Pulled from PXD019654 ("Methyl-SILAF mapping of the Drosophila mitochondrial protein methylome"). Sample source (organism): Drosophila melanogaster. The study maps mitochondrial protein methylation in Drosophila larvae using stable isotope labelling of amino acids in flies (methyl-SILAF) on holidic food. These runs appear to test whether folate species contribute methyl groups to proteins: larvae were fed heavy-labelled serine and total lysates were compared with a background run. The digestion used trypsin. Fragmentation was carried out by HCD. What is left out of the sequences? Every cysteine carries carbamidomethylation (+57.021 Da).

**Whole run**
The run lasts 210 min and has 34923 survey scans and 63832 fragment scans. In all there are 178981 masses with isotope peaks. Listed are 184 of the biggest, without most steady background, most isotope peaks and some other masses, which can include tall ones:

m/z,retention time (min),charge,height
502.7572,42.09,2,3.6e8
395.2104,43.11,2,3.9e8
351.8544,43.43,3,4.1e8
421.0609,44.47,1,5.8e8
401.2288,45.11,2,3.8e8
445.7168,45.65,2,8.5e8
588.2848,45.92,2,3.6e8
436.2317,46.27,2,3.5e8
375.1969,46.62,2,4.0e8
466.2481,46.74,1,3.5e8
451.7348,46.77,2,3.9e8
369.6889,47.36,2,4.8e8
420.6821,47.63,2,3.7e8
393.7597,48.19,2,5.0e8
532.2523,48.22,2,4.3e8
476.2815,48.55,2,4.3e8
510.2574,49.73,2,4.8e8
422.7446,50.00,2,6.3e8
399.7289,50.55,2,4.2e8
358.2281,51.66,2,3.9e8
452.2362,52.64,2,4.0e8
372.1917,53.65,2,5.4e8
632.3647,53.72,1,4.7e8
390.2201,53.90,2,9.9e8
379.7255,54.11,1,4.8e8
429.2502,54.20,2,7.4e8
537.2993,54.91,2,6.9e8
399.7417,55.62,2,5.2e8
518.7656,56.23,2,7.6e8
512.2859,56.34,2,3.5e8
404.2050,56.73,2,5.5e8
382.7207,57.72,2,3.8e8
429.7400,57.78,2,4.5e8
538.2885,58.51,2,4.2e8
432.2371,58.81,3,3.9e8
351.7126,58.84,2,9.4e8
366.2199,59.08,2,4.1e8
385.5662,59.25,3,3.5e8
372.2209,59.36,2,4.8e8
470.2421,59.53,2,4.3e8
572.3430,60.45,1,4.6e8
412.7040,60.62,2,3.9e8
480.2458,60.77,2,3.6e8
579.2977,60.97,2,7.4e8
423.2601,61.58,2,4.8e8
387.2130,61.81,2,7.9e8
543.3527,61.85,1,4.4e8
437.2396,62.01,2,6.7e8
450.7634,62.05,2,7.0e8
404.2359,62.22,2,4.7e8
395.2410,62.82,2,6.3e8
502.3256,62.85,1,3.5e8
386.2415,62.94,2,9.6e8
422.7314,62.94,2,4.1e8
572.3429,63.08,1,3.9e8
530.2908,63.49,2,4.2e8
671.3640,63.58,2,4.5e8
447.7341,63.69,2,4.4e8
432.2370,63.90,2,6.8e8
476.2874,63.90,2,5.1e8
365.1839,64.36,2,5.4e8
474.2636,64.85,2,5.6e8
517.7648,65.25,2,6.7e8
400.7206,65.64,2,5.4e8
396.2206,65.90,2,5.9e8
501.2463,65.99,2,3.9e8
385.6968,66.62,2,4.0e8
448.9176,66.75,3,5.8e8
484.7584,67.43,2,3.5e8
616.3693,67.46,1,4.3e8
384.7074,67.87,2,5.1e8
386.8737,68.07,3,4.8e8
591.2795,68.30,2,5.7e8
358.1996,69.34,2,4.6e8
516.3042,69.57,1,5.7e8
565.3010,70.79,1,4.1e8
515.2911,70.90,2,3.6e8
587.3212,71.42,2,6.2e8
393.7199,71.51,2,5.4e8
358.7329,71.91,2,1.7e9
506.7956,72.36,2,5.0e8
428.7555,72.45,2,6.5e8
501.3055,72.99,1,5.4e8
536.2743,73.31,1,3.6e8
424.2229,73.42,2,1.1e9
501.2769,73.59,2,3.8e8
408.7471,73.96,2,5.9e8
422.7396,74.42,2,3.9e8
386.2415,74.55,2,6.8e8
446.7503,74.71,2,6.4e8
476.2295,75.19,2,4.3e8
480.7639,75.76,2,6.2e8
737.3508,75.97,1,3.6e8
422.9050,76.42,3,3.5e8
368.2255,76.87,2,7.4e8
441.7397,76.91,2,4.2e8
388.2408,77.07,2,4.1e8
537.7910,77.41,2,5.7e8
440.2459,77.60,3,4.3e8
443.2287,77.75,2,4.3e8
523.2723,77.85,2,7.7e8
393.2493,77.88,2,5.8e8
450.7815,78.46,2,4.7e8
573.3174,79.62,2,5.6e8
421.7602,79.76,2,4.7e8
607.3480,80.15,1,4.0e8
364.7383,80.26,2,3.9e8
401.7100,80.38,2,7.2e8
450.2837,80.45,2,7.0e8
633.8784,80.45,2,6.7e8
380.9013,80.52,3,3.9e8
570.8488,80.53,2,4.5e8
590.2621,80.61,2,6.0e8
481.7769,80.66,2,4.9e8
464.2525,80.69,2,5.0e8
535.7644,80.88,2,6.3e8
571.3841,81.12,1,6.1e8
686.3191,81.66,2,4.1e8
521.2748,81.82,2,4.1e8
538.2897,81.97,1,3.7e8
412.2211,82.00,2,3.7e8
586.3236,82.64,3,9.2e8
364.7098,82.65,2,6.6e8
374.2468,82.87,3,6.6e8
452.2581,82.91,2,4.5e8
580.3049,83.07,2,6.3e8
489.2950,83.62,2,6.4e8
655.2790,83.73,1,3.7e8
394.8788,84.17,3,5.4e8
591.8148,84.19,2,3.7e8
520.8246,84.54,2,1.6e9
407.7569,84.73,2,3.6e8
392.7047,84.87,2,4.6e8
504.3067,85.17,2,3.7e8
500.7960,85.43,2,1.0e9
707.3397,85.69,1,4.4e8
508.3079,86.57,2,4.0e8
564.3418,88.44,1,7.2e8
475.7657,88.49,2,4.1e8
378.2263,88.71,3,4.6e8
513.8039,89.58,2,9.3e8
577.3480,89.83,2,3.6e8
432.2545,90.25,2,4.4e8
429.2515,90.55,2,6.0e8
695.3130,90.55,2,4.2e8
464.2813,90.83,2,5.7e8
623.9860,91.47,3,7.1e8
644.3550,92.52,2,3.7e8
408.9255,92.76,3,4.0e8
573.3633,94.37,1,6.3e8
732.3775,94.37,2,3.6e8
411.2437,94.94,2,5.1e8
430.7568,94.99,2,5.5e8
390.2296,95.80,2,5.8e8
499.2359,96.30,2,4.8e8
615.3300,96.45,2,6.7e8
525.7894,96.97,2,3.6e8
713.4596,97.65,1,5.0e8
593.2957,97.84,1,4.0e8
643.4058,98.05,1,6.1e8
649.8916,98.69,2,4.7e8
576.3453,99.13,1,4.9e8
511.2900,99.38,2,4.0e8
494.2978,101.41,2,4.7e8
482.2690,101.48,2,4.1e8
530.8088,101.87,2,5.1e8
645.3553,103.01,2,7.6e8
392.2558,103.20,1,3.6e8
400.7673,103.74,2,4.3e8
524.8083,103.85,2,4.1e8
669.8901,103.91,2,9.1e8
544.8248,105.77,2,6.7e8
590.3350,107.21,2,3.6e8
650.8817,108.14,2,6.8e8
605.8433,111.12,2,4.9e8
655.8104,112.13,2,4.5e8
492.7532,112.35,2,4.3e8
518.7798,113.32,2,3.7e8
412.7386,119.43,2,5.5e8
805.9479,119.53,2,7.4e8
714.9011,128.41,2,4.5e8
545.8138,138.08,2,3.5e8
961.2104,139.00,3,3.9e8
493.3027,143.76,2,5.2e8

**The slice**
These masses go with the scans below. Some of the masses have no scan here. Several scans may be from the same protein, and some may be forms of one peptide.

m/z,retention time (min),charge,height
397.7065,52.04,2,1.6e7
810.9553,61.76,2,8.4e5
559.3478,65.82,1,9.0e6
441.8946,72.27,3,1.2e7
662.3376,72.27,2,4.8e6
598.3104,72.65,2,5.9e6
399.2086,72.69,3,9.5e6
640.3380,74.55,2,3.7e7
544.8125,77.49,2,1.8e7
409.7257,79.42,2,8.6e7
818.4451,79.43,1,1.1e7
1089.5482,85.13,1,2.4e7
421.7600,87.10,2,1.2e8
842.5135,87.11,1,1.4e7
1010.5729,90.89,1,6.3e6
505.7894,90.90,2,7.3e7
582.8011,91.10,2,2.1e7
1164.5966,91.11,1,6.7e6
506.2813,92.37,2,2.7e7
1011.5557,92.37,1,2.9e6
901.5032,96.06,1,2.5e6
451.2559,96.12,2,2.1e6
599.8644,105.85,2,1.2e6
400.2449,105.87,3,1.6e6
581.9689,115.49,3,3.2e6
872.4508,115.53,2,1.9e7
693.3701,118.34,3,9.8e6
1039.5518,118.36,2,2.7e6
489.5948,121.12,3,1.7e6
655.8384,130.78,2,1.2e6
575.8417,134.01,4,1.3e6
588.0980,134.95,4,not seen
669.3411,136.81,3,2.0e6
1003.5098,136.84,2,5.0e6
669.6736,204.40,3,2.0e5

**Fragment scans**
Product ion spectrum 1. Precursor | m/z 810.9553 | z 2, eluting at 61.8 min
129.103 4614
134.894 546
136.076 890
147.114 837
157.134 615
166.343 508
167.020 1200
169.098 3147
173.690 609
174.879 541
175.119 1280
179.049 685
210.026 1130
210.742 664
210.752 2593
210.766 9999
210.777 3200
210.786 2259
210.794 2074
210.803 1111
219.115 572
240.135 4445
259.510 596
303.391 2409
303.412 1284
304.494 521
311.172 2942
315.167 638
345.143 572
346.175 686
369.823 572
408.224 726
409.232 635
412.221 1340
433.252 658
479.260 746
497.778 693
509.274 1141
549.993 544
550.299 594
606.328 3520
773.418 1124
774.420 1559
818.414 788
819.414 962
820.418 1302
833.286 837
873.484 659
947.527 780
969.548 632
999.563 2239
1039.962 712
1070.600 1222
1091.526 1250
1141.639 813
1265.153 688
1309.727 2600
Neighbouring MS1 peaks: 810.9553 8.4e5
Ions assigned: none made
Call: no reliable match

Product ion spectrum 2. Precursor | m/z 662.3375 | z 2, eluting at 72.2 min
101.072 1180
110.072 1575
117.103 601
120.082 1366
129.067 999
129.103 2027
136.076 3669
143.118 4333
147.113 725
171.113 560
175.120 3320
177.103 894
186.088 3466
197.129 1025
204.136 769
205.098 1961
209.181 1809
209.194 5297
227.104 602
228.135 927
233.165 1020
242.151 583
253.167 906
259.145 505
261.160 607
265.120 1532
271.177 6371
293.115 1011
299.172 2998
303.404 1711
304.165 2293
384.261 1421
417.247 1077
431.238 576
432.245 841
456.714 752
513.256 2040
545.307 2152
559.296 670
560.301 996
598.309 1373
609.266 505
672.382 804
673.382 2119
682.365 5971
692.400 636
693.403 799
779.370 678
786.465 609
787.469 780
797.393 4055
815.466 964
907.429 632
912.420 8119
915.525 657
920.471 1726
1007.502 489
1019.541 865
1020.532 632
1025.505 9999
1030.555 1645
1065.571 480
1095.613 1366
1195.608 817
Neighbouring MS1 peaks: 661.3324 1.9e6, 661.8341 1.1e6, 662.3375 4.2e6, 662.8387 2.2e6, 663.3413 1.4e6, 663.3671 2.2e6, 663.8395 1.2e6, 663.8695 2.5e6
Ions assigned:
m/z 1025.505: y8
m/z 912.420: y7
m/z 271.177: a4
m/z 682.365: y5
m/z 143.118: internal GI-CO
m/z 797.393: y6
m/z 186.088: b3
m/z 175.120: y1
m/z 299.172: b4
m/z 304.165: y2
m/z 545.307: y4
m/z 513.256: y8^2+
m/z 110.072: imm(H)
m/z 598.309: y10^2+
m/z 101.072: a2
m/z 417.247: y3
m/z 129.067: b2
m/z 1195.608: y10
m/z 456.714: y7^2+
m/z 779.370: b8
m/z 907.429: b9
m/z 242.151: internal QI
m/z 171.113: internal GI
m/z 1007.502: y8-H2O
Call: GAGILDDHQIER
ID confidence: 99%

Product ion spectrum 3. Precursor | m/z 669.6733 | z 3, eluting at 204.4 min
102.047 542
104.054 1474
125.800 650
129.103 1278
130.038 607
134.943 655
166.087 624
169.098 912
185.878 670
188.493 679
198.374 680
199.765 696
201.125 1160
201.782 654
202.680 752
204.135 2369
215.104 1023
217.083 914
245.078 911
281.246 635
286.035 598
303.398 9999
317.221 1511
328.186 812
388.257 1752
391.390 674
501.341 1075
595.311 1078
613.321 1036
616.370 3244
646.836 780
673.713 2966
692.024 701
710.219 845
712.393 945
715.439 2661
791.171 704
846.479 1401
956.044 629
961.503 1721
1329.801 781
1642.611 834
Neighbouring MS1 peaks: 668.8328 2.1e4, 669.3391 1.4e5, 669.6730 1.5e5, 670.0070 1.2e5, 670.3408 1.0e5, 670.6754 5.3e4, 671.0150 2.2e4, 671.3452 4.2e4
Ions assigned:
m/z 616.370: y6
m/z 715.439: y7
m/z 204.135: y2
m/z 388.257: y4
m/z 961.503: y9
m/z 317.221: y3
m/z 104.054: imm(M)
m/z 846.479: y8
m/z 129.103: y1-H2O
m/z 501.341: y5
m/z 613.321: b6-H2O
m/z 215.104: b2
m/z 712.393: b7-H2O
m/z 328.186: internal VDI
Call: VDTTLTVADEDMVDIALGK with an M+1 precursor
ID confidence: 99%

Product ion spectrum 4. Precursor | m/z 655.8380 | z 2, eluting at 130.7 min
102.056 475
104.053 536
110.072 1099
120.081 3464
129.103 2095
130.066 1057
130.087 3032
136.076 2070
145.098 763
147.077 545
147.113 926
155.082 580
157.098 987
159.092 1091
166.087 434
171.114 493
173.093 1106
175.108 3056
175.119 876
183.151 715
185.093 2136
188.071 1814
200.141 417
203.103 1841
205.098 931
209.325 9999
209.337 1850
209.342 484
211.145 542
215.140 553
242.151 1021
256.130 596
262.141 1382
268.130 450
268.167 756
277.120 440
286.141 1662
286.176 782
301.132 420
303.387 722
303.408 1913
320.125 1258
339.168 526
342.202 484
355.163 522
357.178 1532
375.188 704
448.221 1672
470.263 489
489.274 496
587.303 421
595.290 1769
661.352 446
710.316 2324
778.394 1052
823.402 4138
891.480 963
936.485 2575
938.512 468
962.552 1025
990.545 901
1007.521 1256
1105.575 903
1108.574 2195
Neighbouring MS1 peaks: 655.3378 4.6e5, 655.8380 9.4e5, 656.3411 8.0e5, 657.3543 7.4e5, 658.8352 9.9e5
Ions assigned:
m/z 823.402: y6
m/z 120.081: imm(F)
m/z 175.108: a2
m/z 130.087: y1-NH3
m/z 936.485: y7
m/z 710.316: y5
m/z 1108.574: y9
m/z 185.093: b2-H2O
m/z 129.103: y1-H2O
m/z 203.103: b2
m/z 595.290: y4
m/z 448.221: y3
m/z 286.141: b3-H2O
m/z 357.178: b4-H2O
m/z 262.141: y2
m/z 1007.521: y8
m/z 173.093: internal TA
m/z 159.092: imm(W)
m/z 147.113: y1
m/z 286.176: internal TAI
m/z 145.098: internal TA-CO
m/z 268.167: internal TAI-H2O
m/z 375.188: b4
m/z 155.082: internal TA-H2O
m/z 489.274: internal ILDF
m/z 470.263: b5-H2O
m/z 342.202: internal ILD
Call: TTTAILDFWDK
ID confidence: 99%

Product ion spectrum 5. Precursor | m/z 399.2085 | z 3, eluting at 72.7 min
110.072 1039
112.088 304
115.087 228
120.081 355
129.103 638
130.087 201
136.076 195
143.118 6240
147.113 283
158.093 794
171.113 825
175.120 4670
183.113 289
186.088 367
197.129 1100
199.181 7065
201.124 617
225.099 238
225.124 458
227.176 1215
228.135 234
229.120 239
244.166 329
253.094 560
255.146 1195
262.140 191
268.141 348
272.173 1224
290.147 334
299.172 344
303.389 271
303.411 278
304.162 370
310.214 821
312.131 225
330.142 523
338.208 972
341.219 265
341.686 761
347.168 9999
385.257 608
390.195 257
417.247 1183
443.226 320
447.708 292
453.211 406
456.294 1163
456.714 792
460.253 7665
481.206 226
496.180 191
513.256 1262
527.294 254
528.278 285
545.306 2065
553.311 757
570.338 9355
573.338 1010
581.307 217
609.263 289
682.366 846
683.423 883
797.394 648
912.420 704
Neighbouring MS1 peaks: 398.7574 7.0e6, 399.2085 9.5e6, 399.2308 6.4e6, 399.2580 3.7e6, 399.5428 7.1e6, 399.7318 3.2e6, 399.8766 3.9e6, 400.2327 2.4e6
Against scan 2, the neutral mass is about 128.06 Da lighter. Shared peaks include scan 2's y2, y3, y4, y5, y6, y7, y7^2+ and y8^2+. Shifted by that mass: that scan's b4 to 171.113 (b2 here).
Ions assigned:
m/z 143.118: a2
m/z 175.120: y1
m/z 545.306: y4
m/z 513.256: y8^2+
m/z 417.247: y3
m/z 110.072: imm(H)
m/z 682.366: y5
m/z 171.113: b2
m/z 158.093: y1-NH3
m/z 456.714: y7^2+
m/z 341.686: y5^2+
m/z 912.420: y7
m/z 797.394: y6
m/z 304.162: y2
m/z 112.088: imm(R-NH3)
m/z 447.708: y7-H2O^2+
m/z 528.278: y4-NH3
m/z 527.294: y4-H2O
m/z 481.206: internal LDDH
m/z 496.180: internal DDHQ
Call: GILDDHQIER
ID confidence: 99%

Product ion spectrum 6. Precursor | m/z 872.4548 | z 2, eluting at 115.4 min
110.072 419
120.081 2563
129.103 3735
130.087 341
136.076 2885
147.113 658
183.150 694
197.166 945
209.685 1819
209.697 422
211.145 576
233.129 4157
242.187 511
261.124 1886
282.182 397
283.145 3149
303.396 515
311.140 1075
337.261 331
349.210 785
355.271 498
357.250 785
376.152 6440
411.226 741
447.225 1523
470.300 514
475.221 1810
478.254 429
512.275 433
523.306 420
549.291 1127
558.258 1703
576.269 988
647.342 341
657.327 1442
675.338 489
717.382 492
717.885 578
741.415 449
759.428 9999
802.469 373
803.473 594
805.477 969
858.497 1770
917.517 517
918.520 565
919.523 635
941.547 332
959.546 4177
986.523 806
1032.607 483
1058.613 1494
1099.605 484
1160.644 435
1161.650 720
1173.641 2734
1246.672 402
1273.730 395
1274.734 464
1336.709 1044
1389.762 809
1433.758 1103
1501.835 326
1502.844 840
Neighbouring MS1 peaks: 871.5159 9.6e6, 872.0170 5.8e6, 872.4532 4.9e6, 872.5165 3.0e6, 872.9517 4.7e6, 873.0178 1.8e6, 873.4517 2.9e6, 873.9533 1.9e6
Ions assigned:
m/z 759.428: y7
m/z 376.152: internal PYD
m/z 959.546: y9
m/z 233.129: internal YP-CO
m/z 129.103: y1-H2O
m/z 283.145: a2
m/z 136.076: imm(Y)
m/z 1173.641: y11
m/z 120.081: imm(F)
m/z 261.124: internal YP
m/z 475.221: internal PYDV
m/z 858.497: y8
m/z 1058.613: y10
m/z 549.291: y5
m/z 1433.758: y13
m/z 311.140: b2
m/z 1336.709: y12
m/z 576.269: internal PYDVT
m/z 349.210: y3
m/z 411.226: internal PIAE
m/z 183.150: internal PI-CO
m/z 147.113: y1
m/z 717.885: y13^2+ isotope
m/z 211.145: internal PI
m/z 717.382: y13^2+
m/z 675.338: internal PYDVTV
m/z 741.415: y7-H2O
m/z 512.275: internal PIAET
m/z 478.254: y4
m/z 282.182: internal PIA
m/z 130.087: y1-NH3
Call: FYPYDVTVPIAETTK
ID confidence: 90%

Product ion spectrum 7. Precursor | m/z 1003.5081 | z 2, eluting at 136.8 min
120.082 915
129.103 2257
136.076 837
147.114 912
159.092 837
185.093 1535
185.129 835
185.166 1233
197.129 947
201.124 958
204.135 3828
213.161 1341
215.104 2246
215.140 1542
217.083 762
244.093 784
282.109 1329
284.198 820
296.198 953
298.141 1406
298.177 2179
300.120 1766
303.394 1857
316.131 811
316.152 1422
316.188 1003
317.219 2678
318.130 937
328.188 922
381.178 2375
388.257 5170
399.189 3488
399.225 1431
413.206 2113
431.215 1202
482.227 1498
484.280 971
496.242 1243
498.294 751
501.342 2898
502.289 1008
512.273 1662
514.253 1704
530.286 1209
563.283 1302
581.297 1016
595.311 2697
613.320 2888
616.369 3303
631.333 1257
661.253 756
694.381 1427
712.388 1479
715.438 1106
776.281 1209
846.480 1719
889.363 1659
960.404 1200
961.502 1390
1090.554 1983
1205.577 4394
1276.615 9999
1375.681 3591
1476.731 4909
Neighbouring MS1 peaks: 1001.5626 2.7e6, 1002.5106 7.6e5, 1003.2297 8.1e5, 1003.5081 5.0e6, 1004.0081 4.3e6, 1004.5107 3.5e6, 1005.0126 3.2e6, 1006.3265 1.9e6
Ions assigned:
m/z 1276.615: y12
m/z 388.257: y4
m/z 1476.731: y14
m/z 1205.577: y11
m/z 204.135: y2
m/z 1375.681: y13
m/z 399.189: b4-H2O
m/z 616.369: y6
m/z 501.342: y5
m/z 613.320: b6-H2O
m/z 317.219: y3
m/z 129.103: y1-H2O
m/z 215.104: b2
m/z 298.177: internal TTL-H2O
m/z 1090.554: y10
m/z 300.120: internal DTT-H2O
m/z 846.480: y8
m/z 512.273: b5-H2O
m/z 215.140: internal TL
m/z 712.388: b7-H2O
m/z 399.225: internal VDIA
m/z 316.152: b3
m/z 298.141: b3-H2O
m/z 961.502: y9
m/z 631.333: b6
m/z 530.286: b5
m/z 431.215: internal DTTL
m/z 715.438: y7
m/z 502.289: a5
m/z 316.188: internal TTL
m/z 201.124: internal TV
m/z 197.129: internal TL-H2O
m/z 318.130: internal DTT
m/z 328.188: internal VDI
m/z 147.114: y1
m/z 185.129: internal IA
m/z 217.083: internal DT
Call: VDTTLTVADEDMVDIALGK
ID confidence: 99%

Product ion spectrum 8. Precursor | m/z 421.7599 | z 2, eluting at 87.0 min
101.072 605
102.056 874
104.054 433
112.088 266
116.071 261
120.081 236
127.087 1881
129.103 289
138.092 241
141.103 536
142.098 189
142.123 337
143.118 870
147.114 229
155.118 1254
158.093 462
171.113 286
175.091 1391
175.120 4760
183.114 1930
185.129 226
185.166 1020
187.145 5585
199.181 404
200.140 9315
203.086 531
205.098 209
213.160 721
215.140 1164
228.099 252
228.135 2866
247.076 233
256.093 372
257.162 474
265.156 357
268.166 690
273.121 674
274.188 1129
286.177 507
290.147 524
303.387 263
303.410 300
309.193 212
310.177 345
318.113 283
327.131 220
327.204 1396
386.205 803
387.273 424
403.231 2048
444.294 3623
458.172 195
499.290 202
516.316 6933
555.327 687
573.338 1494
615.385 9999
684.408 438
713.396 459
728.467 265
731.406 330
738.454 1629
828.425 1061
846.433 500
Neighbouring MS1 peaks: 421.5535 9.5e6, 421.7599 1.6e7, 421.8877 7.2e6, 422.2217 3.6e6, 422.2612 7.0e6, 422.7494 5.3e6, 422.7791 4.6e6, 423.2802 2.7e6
Ions assigned:
m/z 615.385: y5
m/z 200.140: a2
m/z 516.316: y4
m/z 175.120: y1
m/z 228.135: b2
m/z 403.231: y3
m/z 327.204: b3
m/z 185.166: internal LV-CO
m/z 386.205: y3-NH3
m/z 213.160: internal LV
m/z 273.121: y2-NH3
m/z 290.147: y2
m/z 158.093: y1-NH3
m/z 310.177: b3-NH3
m/z 112.088: imm(R-NH3)
m/z 728.467: y6
m/z 309.193: b3-H2O
m/z 499.290: y4-NH3
Call: NLVILDR
ID confidence: 99%

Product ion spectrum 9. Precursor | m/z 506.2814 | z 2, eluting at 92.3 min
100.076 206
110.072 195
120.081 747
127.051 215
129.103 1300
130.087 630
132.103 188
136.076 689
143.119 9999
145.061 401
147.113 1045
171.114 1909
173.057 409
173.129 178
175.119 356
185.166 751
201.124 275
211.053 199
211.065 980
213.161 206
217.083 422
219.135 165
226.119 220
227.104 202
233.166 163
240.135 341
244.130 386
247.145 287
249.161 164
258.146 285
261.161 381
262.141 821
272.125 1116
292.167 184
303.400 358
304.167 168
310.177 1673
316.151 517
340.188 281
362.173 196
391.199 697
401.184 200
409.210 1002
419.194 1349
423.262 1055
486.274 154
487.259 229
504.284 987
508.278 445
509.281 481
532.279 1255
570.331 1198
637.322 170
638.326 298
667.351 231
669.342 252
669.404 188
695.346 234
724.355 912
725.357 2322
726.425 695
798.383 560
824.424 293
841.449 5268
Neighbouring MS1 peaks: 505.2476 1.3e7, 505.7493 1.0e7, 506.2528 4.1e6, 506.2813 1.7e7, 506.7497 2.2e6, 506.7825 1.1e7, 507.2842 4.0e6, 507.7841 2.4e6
Ions assigned:
m/z 143.119: a2
m/z 841.449: y7
m/z 171.114: b2
m/z 310.177: y2
m/z 419.194: internal N(+0.98)GVF
m/z 129.103: y1-H2O
m/z 570.331: y4
m/z 272.125: internal VN(+0.98)G
m/z 423.262: y3
m/z 147.113: y1
m/z 120.081: imm(F)
m/z 726.425: y6
m/z 136.076: imm(Y)
m/z 130.087: y1-NH3
m/z 173.057: internal N(+0.98)G
m/z 145.061: internal N(+0.98)G-CO
m/z 261.161: internal FL
m/z 824.424: y7-NH3
m/z 247.145: internal VF
m/z 258.146: a3
m/z 669.404: y5
m/z 292.167: y2-H2O
m/z 304.167: internal GVF
m/z 233.166: internal FL-CO
Call: AVN(+0.98)GVFLYK
ID confidence: 99%

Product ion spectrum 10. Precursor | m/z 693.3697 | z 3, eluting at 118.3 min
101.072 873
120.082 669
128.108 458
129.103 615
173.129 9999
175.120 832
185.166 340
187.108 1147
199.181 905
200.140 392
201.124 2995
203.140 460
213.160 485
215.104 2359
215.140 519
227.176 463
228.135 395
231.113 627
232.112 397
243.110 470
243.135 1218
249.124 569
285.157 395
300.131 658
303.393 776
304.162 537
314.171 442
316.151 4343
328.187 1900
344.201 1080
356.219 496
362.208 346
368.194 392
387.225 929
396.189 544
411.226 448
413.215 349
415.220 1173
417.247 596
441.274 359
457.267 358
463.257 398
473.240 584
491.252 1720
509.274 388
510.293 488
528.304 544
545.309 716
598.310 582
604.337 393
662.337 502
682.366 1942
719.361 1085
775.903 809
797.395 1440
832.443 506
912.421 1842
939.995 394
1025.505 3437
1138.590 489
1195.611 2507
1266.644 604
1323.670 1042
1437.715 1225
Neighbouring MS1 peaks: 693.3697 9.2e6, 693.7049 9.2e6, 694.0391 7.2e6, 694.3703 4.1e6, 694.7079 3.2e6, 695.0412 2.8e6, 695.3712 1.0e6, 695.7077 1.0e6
Compared with scan 2, the neutral mass is about 754.43 Da heavier. Recurring here: scan 2's y3, y4, y5, y6, y7, y8, y10 and y10^2+.
Ions assigned:
m/z 173.129: a2
m/z 316.151: b3
m/z 1025.505: y8
m/z 201.124: b2
m/z 1195.611: y10
m/z 215.104: internal VD
m/z 682.366: y5
m/z 328.187: internal DVL
m/z 912.421: y7
m/z 797.395: y6
m/z 1437.715: y13
m/z 243.135: internal IE
m/z 415.220: b4
m/z 187.108: internal VD-CO
m/z 719.361: y13^2+
m/z 1323.670: y12
m/z 387.225: a4
m/z 199.181: internal LI-CO
m/z 101.072: imm(Q)
m/z 175.120: y1
m/z 775.903: y14^2+
m/z 545.309: y4
m/z 300.131: internal NGAG
m/z 1266.644: y11
m/z 417.247: y3
m/z 598.310: y10^2+
m/z 528.304: b5
m/z 304.162: y2
m/z 215.140: internal IE-CO
m/z 832.443: y15^2+
m/z 662.337: y12^2+
m/z 1138.590: y9
m/z 510.293: b5-H2O
m/z 213.160: internal VL
m/z 243.110: internal NGA
m/z 227.176: internal LI
m/z 314.171: internal VDV
m/z 228.135: internal IN
m/z 285.157: internal ING
m/z 200.140: internal IN-CO
m/z 441.274: internal DVLI
m/z 185.166: internal VL-CO
Call: TVDVLINGAGILDDHQIER
ID confidence: 99%

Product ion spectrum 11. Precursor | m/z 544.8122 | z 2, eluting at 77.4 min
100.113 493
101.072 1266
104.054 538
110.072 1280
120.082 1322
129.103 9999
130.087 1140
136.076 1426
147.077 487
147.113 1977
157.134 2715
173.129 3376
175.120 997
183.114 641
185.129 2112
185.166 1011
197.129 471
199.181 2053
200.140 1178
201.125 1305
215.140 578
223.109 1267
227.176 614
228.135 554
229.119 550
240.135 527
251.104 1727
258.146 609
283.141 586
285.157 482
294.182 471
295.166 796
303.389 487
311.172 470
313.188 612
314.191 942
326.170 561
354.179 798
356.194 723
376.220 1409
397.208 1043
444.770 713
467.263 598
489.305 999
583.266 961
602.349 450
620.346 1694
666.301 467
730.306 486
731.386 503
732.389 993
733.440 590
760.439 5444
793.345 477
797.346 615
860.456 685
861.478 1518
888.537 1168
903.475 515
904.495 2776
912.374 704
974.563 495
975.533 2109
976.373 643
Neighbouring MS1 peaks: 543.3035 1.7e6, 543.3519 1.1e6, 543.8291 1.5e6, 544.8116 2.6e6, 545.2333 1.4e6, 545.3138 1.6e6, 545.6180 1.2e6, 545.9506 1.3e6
Ions assigned:
m/z 129.103: y1-H2O
m/z 904.495: y8
m/z 157.134: a2
m/z 185.129: b2
m/z 975.533: y9
m/z 147.113: y1
m/z 620.346: y5
m/z 376.220: y3
m/z 101.072: imm(Q)
m/z 130.087: y1-NH3
m/z 489.305: y4
m/z 356.194: b4
m/z 258.146: y2-NH3
m/z 104.054: imm(M)
m/z 285.157: internal GNI
Call: IAGNIMLTQK
ID confidence: 99%

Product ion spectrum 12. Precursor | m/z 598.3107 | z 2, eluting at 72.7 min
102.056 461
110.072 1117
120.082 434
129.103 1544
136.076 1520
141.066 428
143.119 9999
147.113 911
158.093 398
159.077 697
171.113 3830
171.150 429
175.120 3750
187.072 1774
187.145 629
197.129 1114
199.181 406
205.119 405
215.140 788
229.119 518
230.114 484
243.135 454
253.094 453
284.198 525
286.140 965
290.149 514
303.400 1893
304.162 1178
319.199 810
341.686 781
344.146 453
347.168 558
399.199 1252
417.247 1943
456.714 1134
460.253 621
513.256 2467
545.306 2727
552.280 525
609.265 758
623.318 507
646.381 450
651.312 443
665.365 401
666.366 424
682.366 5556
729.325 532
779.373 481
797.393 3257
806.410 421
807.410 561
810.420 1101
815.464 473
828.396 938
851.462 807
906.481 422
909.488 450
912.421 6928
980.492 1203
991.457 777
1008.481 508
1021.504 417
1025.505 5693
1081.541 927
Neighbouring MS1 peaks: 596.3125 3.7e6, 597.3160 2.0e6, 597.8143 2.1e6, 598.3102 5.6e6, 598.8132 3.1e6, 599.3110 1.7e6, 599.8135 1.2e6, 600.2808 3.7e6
The same neutral mass as scan 5, in a different charge state and at about the same time. Recurring here: scan 5's y3, y4, y5, y5^2+, y6, y7, y7^2+ and y8^2+.
Ions assigned:
m/z 143.119: a2
m/z 912.421: y7
m/z 1025.505: y8
m/z 682.366: y5
m/z 171.113: b2
m/z 175.120: y1
m/z 797.393: y6
m/z 545.306: y4
m/z 513.256: y8^2+
m/z 417.247: y3
m/z 399.199: y6^2+
m/z 304.162: y2
m/z 456.714: y7^2+
m/z 110.072: imm(H)
m/z 215.140: internal IE-CO
m/z 341.686: y5^2+
m/z 284.198: b3
m/z 229.119: internal LD
m/z 1008.481: y8-NH3
m/z 623.318: a6
m/z 779.373: b7
m/z 102.056: imm(E)
m/z 243.135: internal IE
m/z 253.094: internal DH
m/z 344.146: internal LDD
m/z 651.312: b6
m/z 1021.504: b9
m/z 158.093: y1-NH3
Call: GILDDHQIER
ID confidence: 99%

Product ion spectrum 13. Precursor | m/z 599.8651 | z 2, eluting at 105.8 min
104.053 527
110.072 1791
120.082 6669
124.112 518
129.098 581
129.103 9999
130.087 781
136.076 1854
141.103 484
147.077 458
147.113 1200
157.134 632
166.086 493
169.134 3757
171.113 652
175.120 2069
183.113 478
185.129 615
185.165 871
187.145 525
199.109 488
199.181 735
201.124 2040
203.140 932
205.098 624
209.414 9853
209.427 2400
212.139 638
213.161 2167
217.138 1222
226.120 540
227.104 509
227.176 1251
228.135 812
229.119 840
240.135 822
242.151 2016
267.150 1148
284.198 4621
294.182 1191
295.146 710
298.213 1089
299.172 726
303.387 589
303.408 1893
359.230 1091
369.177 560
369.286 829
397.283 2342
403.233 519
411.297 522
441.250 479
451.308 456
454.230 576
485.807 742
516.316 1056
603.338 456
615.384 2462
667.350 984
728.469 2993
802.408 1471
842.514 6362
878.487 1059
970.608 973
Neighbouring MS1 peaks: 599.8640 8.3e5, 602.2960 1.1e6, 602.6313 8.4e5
Against scan 8, the neutral mass is about 356.21 Da heavier. Shared peaks include that scan's y1, y3, y4, y5 and y6.
Ions assigned:
m/z 842.514: y7
m/z 728.469: y6
m/z 615.384: y5
m/z 175.120: y1
m/z 201.124: a2
m/z 516.316: y4
m/z 970.608: y8
m/z 229.119: b2
m/z 485.807: y8^2+
m/z 454.230: b4-NH3
m/z 403.233: y3
Call: DLKNLVILDR
ID confidence: 99%

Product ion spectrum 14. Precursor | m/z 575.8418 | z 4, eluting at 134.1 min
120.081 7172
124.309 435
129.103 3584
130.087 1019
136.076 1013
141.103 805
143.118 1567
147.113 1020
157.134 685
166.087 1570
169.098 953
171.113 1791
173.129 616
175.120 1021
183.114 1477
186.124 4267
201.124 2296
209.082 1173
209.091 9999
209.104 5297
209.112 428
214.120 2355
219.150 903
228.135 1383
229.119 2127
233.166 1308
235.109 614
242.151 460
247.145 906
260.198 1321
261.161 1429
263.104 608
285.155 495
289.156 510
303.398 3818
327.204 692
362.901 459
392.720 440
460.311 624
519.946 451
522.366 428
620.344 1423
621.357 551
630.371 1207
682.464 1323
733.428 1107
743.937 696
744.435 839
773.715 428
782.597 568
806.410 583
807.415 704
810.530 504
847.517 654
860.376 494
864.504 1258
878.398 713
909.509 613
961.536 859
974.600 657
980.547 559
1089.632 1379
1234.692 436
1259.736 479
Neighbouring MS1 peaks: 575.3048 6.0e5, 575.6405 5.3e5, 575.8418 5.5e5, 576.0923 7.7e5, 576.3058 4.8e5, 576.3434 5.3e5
Ions assigned:
m/z 120.081: imm(F)
m/z 186.124: a2
m/z 214.120: b2
m/z 228.135: internal VAG
m/z 1089.632: y9
m/z 864.504: y17^2+
m/z 630.371: y11^2+
m/z 175.120: y1
m/z 744.435: y14^2+ isotope
m/z 743.937: y14^2+
m/z 327.204: b3
m/z 974.600: y8
m/z 285.155: internal GLGG
m/z 1259.736: y11
m/z 242.151: internal AGL
Call: NVIFVAGLGGIGLDTSKELLKR
ID confidence: 90%

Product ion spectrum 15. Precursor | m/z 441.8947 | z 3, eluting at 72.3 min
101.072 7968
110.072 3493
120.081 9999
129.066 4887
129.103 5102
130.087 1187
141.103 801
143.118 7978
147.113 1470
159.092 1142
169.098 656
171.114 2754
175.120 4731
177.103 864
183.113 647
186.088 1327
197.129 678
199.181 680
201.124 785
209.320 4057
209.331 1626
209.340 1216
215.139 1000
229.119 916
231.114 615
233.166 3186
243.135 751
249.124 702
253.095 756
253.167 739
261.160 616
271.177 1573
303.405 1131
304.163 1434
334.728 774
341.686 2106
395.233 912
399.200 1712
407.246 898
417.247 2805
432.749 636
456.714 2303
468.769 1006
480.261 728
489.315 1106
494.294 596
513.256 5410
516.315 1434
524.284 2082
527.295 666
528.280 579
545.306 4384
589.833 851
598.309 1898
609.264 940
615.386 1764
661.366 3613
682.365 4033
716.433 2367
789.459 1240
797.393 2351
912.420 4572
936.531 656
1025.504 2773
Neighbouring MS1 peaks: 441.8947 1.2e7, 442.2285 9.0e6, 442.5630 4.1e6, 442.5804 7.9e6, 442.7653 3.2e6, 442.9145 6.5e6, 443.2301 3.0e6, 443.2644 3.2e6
The same neutral mass as scan 2, at another charge and at about the same time. Shared peaks include scan 2's y4, y5, y6, y7, y7^2+, y8, y8^2+ and y10^2+.
Ions assigned:
m/z 143.118: internal GI-CO
m/z 101.072: a2
m/z 513.256: y8^2+
m/z 129.066: b2
m/z 175.120: y1
m/z 912.420: y7
m/z 545.306: y4
m/z 682.365: y5
m/z 110.072: imm(H)
m/z 417.247: y3
m/z 1025.504: y8
m/z 171.114: internal GI
m/z 797.393: y6
m/z 456.714: y7^2+
m/z 341.686: y5^2+
m/z 598.309: y10^2+
m/z 399.200: y6^2+
m/z 304.163: y2
m/z 186.088: b3
m/z 215.139: internal IE-CO
m/z 229.119: internal LD
m/z 201.124: internal LD-CO
m/z 253.095: internal DH
m/z 243.135: internal IE
m/z 527.295: y4-H2O
m/z 528.280: y4-NH3
Call: GAGILDDHQIER
ID confidence: 99%

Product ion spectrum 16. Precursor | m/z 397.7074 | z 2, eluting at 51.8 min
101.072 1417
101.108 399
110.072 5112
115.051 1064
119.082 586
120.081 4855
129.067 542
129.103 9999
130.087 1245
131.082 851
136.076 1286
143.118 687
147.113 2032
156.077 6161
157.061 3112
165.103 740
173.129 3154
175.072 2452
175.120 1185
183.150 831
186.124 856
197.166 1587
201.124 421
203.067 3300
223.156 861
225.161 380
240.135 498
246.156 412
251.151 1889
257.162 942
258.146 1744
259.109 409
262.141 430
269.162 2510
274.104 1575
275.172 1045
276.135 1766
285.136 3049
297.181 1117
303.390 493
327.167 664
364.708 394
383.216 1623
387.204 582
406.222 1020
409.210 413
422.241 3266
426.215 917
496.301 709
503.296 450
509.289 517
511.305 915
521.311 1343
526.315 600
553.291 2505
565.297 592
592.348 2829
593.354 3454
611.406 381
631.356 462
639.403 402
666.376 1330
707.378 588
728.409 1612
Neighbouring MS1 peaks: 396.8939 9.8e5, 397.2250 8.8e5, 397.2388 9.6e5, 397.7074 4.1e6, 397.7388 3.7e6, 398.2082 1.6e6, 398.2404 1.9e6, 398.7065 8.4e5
Ions assigned:
m/z 129.103: y1-H2O
m/z 120.081: imm(F)
m/z 203.067: b2
m/z 422.241: y3
m/z 592.348: y5
m/z 175.072: a2
m/z 147.113: y1
m/z 258.146: y2-NH3
m/z 274.104: b3
m/z 101.072: imm(Q)
m/z 521.311: y4
m/z 130.087: y1-NH3
m/z 275.172: y2
m/z 257.162: y2-H2O
m/z 707.378: y6
m/z 503.296: y4-H2O
m/z 101.108: imm(K)
Call: SDAVFQK
ID confidence: 99%

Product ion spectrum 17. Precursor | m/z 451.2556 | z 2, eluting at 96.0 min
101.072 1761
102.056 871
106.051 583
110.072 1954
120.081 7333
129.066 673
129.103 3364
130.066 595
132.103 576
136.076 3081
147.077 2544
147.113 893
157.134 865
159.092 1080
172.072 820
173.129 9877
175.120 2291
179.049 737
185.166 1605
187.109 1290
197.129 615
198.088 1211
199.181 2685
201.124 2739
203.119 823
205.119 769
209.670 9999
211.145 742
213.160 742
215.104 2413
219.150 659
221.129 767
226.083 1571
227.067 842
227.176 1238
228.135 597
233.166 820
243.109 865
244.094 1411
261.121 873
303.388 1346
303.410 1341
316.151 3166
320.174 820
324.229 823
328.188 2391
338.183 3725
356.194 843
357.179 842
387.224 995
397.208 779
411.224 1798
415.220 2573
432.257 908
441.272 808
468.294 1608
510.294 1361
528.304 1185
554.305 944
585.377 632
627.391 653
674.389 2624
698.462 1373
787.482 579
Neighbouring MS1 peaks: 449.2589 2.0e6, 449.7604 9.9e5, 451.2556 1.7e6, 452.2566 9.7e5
Relative to scan 10, the neutral mass is about 1176.59 Da lighter. Recurring here: scan 10's b2, b3, b4 and b5. Moved by the same mass: that scan's y12 to 147.077 (y2 here), y13 to 261.121 (y3 here).
Ions assigned:
m/z 173.129: a2
m/z 316.151: b3
m/z 201.124: b2
m/z 415.220: b4
m/z 147.077: y2
m/z 328.188: internal DVL
m/z 244.094: y3-NH3
m/z 510.294: b5-H2O
m/z 528.304: b5
m/z 387.224: a4
m/z 261.121: y3
m/z 243.109: y3-H2O
m/z 356.194: y4-H2O
m/z 357.179: y4-NH3
m/z 441.272: internal DVLI
m/z 397.208: b4-H2O
m/z 129.066: y2-H2O
Call: TVDVLINGA
ID confidence: 99%

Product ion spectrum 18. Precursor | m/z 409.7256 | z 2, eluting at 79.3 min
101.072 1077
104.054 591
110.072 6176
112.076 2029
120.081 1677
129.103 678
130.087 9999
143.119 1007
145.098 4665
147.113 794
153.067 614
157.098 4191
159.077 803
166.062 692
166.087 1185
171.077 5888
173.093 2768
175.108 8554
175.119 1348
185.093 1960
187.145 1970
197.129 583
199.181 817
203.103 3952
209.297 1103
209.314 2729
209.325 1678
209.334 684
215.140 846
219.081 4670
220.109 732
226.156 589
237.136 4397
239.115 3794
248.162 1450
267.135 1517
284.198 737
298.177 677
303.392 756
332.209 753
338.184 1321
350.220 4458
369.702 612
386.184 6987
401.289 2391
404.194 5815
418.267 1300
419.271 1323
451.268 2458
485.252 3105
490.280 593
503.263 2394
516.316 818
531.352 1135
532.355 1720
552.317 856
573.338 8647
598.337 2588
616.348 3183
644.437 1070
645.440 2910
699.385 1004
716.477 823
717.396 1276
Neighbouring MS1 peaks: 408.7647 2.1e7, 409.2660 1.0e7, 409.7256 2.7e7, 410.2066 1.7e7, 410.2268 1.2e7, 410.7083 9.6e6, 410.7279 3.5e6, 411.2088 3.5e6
Ions assigned:
m/z 175.108: a2
m/z 386.184: y3-H2O
m/z 110.072: imm(H)
m/z 404.194: y3
m/z 350.220: internal LVH
m/z 203.103: b2
m/z 616.348: y5
m/z 485.252: y4-H2O
m/z 598.337: y5-H2O
m/z 451.268: internal TLVH
m/z 503.263: y4
m/z 185.093: b2-H2O
m/z 120.081: imm(F)
m/z 267.135: y2
m/z 338.184: internal VHT
m/z 717.396: y6
m/z 166.087: y1
m/z 699.385: y6-H2O
m/z 552.317: b5
m/z 298.177: b3-H2O
Call: TTLVHTF
ID confidence: 99%

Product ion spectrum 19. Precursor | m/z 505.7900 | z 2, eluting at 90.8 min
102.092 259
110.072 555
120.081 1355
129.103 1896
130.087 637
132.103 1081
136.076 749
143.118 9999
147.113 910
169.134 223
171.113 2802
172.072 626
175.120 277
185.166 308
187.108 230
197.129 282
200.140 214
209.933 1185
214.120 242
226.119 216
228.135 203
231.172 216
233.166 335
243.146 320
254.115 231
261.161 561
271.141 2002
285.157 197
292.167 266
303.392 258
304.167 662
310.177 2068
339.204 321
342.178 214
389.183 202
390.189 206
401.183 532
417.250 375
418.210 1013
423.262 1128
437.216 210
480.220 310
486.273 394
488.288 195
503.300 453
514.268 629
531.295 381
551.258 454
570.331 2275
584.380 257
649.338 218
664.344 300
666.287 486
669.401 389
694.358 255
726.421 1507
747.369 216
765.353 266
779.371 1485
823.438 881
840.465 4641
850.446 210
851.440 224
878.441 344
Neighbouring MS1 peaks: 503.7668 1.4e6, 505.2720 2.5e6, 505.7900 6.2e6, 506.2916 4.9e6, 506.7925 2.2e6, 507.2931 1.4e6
Against scan 9, the neutral mass is about 0.98 Da lighter. Shared peaks include that scan's b2, y1, y2, y3, y4, y5 and y6. Moved by the same mass: scan 9's y7 to 840.465.
Ions assigned:
m/z 143.118: a2
m/z 840.465: y7
m/z 171.113: b2
m/z 570.331: y4
m/z 310.177: y2
m/z 271.141: internal VNG
m/z 129.103: y1-H2O
m/z 726.421: y6
m/z 120.081: imm(F)
m/z 423.262: y3
m/z 418.210: internal NGVF
m/z 147.113: y1
m/z 823.438: y7-NH3
m/z 136.076: imm(Y)
m/z 304.167: internal GVF
m/z 130.087: y1-NH3
m/z 172.072: internal NG
m/z 261.161: internal FL
m/z 669.401: y5
m/z 417.250: internal GVFL
m/z 233.166: internal FL-CO
m/z 292.167: y2-H2O
m/z 214.120: internal VN
m/z 342.178: b4
m/z 285.157: b3
Call: AVNGVFLYK
ID confidence: 99%

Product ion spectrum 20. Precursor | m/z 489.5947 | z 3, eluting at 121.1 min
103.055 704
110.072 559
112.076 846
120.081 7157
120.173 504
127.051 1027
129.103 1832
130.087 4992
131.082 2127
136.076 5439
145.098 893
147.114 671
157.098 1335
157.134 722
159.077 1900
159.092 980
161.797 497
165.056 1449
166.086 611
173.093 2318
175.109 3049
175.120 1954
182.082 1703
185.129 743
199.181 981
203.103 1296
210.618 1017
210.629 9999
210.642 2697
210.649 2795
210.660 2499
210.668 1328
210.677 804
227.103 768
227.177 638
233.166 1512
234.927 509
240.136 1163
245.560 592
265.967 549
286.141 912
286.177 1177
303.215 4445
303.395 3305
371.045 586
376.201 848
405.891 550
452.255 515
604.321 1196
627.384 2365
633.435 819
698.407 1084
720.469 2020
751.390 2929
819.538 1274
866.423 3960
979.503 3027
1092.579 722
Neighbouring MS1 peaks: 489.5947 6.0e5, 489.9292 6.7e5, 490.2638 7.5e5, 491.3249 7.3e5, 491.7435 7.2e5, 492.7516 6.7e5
Relative to scan 4, this peptide measures about 156.10 Da heavier. The peaks in common include that scan's b2. Moved by the same mass: scan 4's y1 to 303.215 (y2 here), y3 to 604.321 (y4 here), y4 to 751.390 (y5 here), y5 to 866.423 (y6 here), y6 to 979.503 (y7 here).
Ions assigned:
m/z 120.081: imm(F)
m/z 303.215: y2
m/z 866.423: y6
m/z 175.109: a2
m/z 979.503: y7
m/z 751.390: y5
m/z 175.120: y1
m/z 203.103: b2
m/z 604.321: y4
m/z 286.177: internal TAI
m/z 159.092: imm(W)
m/z 286.141: b3-H2O
m/z 376.201: y5^2+
m/z 1092.579: y8
Call: TTTAILDFWDKR
ID confidence: 99%

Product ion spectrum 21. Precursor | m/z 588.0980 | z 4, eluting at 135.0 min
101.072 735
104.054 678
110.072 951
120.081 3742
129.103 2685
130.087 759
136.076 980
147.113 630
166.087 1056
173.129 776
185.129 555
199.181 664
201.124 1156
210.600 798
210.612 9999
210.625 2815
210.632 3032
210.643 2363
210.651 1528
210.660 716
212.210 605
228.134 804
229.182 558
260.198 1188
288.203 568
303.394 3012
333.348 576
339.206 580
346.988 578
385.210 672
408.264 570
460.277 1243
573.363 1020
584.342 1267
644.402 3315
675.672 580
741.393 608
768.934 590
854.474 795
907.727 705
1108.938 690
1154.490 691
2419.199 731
Ions assigned:
m/z 644.402: y6
m/z 129.103: y1-H2O
m/z 584.342: b5
m/z 460.277: y4
m/z 260.198: y2
m/z 201.124: a2
m/z 573.363: y5
m/z 130.087: y1-NH3
m/z 385.210: internal AIAE
m/z 147.113: y1
m/z 768.934: b13^2+
m/z 339.206: b3-H2O
Call: DLKNLVILDRIENPAAIAELK with an M+1 precursor
ID confidence: 90%

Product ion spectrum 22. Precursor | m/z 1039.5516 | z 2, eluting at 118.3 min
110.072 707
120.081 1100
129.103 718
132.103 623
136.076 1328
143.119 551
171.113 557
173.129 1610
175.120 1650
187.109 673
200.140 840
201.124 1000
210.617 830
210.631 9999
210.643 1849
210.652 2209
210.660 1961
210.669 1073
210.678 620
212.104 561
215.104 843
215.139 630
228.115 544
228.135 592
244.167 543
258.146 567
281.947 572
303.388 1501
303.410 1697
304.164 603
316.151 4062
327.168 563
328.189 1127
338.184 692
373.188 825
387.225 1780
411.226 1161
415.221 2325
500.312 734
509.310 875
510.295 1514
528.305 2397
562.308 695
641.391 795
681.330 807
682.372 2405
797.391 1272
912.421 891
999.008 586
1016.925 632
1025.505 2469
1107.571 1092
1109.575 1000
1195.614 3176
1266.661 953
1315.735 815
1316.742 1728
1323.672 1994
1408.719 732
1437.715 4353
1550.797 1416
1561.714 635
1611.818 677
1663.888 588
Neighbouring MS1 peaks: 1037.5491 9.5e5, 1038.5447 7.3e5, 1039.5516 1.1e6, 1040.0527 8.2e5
The same neutral mass as scan 10, in a different charge state and at about the same time. Recurring here: that scan's y5, y6, y7, y8, y10, y11, y12 and y13.
Ions assigned:
m/z 1437.715: y13
m/z 316.151: b3
m/z 1195.614: y10
m/z 1025.505: y8
m/z 682.372: y5
m/z 528.305: b5
m/z 415.221: b4
m/z 1323.672: y12
m/z 387.225: a4
m/z 175.120: y1
m/z 173.129: a2
m/z 510.295: b5-H2O
m/z 1550.797: y14
m/z 797.391: y6
m/z 328.189: internal DVL
m/z 201.124: b2
m/z 1266.661: y11
m/z 912.421: y7
m/z 215.104: internal VD
m/z 200.140: internal IN-CO
m/z 641.391: b6
m/z 500.312: a5
m/z 110.072: imm(H)
m/z 187.109: internal VD-CO
m/z 304.164: y2
m/z 228.135: internal IN
m/z 1663.888: y15
m/z 171.113: internal GI
m/z 143.119: internal GI-CO
Call: TVDVLINGAGILDDHQIER
ID confidence: 99%

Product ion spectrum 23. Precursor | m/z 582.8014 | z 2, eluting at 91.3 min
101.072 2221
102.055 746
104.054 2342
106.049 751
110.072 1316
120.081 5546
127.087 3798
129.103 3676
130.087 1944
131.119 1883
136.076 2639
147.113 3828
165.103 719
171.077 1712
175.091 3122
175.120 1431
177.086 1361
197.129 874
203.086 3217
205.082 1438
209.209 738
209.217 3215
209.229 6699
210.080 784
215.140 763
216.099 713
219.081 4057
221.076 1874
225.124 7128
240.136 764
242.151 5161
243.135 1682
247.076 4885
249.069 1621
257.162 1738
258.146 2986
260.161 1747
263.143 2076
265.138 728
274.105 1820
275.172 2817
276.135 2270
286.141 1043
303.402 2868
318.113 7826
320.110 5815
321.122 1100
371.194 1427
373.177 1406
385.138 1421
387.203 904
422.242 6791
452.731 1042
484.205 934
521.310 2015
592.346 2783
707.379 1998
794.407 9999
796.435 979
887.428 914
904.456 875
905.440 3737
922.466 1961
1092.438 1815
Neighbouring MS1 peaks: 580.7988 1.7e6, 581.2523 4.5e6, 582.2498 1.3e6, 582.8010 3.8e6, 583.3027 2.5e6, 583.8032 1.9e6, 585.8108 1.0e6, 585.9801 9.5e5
Compared with scan 16, this peptide measures about 370.19 Da heavier. Recurring here: scan 16's y1, y2, y3, y4, y5 and y6.
Ions assigned:
m/z 794.407: y7
m/z 225.124: b2-H2O
m/z 422.242: y3
m/z 120.081: imm(F)
m/z 147.113: y1
m/z 905.440: y8-NH3
m/z 129.103: y1-H2O
m/z 258.146: y2-NH3
m/z 275.172: y2
m/z 592.346: y5
m/z 101.072: imm(Q)
m/z 521.310: y4
m/z 707.379: y6
m/z 922.466: y8
m/z 130.087: y1-NH3
m/z 274.105: internal SDA
m/z 257.162: y2-H2O
m/z 243.135: b2
m/z 371.194: b3
m/z 286.141: internal DAV
m/z 452.731: y8-H2O^2+
m/z 904.456: y8-H2O
m/z 215.140: a2
m/z 102.055: a1
Call: (+42.01)-SLQSDAVFQK
ID confidence: 99%

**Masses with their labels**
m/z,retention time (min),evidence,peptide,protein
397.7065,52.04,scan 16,SDAVFQK,GEO07753p1 (Q9VY92)
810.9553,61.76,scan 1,not assigned,-
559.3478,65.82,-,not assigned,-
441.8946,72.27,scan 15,GAGILDDHQIER,Adh
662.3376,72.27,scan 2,GAGILDDHQIER,Adh
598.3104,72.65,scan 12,GILDDHQIER,Adh
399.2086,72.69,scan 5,GILDDHQIER,Adh
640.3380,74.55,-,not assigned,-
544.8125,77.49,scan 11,IAGNIMLTQK,GEO07753p1 (Q9VY92)
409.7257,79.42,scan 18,TTLVHTF,a variant or close relative of Adh
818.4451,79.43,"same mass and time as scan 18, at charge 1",TTLVHTF,a variant or close relative of Adh
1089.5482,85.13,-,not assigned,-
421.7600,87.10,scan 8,NLVILDR,Adh
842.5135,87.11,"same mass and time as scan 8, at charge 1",NLVILDR,Adh
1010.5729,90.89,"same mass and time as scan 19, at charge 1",AVNGVFLYK,GEO07753p1 (Q9VY92)
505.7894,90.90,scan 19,AVNGVFLYK,GEO07753p1 (Q9VY92)
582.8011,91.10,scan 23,(+42.01)-SLQSDAVFQK,GEO07753p1 (Q9VY92)
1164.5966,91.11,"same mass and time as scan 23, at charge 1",(+42.01)-SLQSDAVFQK,GEO07753p1 (Q9VY92)
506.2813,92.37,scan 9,AVN(+0.98)GVFLYK,GEO07753p1 (Q9VY92)
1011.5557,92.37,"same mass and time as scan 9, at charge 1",AVN(+0.98)GVFLYK,GEO07753p1 (Q9VY92)
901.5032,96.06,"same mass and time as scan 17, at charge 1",TVDVLINGA,Adh
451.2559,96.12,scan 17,TVDVLINGA,Adh
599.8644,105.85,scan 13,DLKNLVILDR,Adh
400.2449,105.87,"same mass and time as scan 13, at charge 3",DLKNLVILDR,Adh
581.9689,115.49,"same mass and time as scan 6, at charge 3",FYPYDVTVPIAETTK,Adh
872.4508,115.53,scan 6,FYPYDVTVPIAETTK,Adh
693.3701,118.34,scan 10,TVDVLINGAGILDDHQIER,Adh
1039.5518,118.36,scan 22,TVDVLINGAGILDDHQIER,Adh
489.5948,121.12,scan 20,TTTAILDFWDKR,Adh
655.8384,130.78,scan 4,TTTAILDFWDK,Adh
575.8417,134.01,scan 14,NVIFVAGLGGIGLDTSKELLKR,Adh
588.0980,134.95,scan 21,DLKNLVILDRIENPAAIAELK with an M+1 precursor,Adh
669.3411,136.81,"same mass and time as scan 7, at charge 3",VDTTLTVADEDMVDIALGK,GEO07753p1 (Q9VY92)
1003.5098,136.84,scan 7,VDTTLTVADEDMVDIALGK,GEO07753p1 (Q9VY92)
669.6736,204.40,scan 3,VDTTLTVADEDMVDIALGK with an M+1 precursor,GEO07753p1 (Q9VY92)

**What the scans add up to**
- Scans 2, 4, 5, 6, 8, 10, 12, 13, 14, 15, 17, 18, 20, 21 and 22: 12 peptides of Alcohol dehydrogenase (Adh, P00334) or of its close relatives.
- Scans 3, 7, 9, 11, 16, 19 and 23: 5 peptides of GEO07753p1 (Dmel\CG11151, Q9VY92). These scans cover residues 2-11, 25-33, 63-81 and 95-104 of its 115 residues.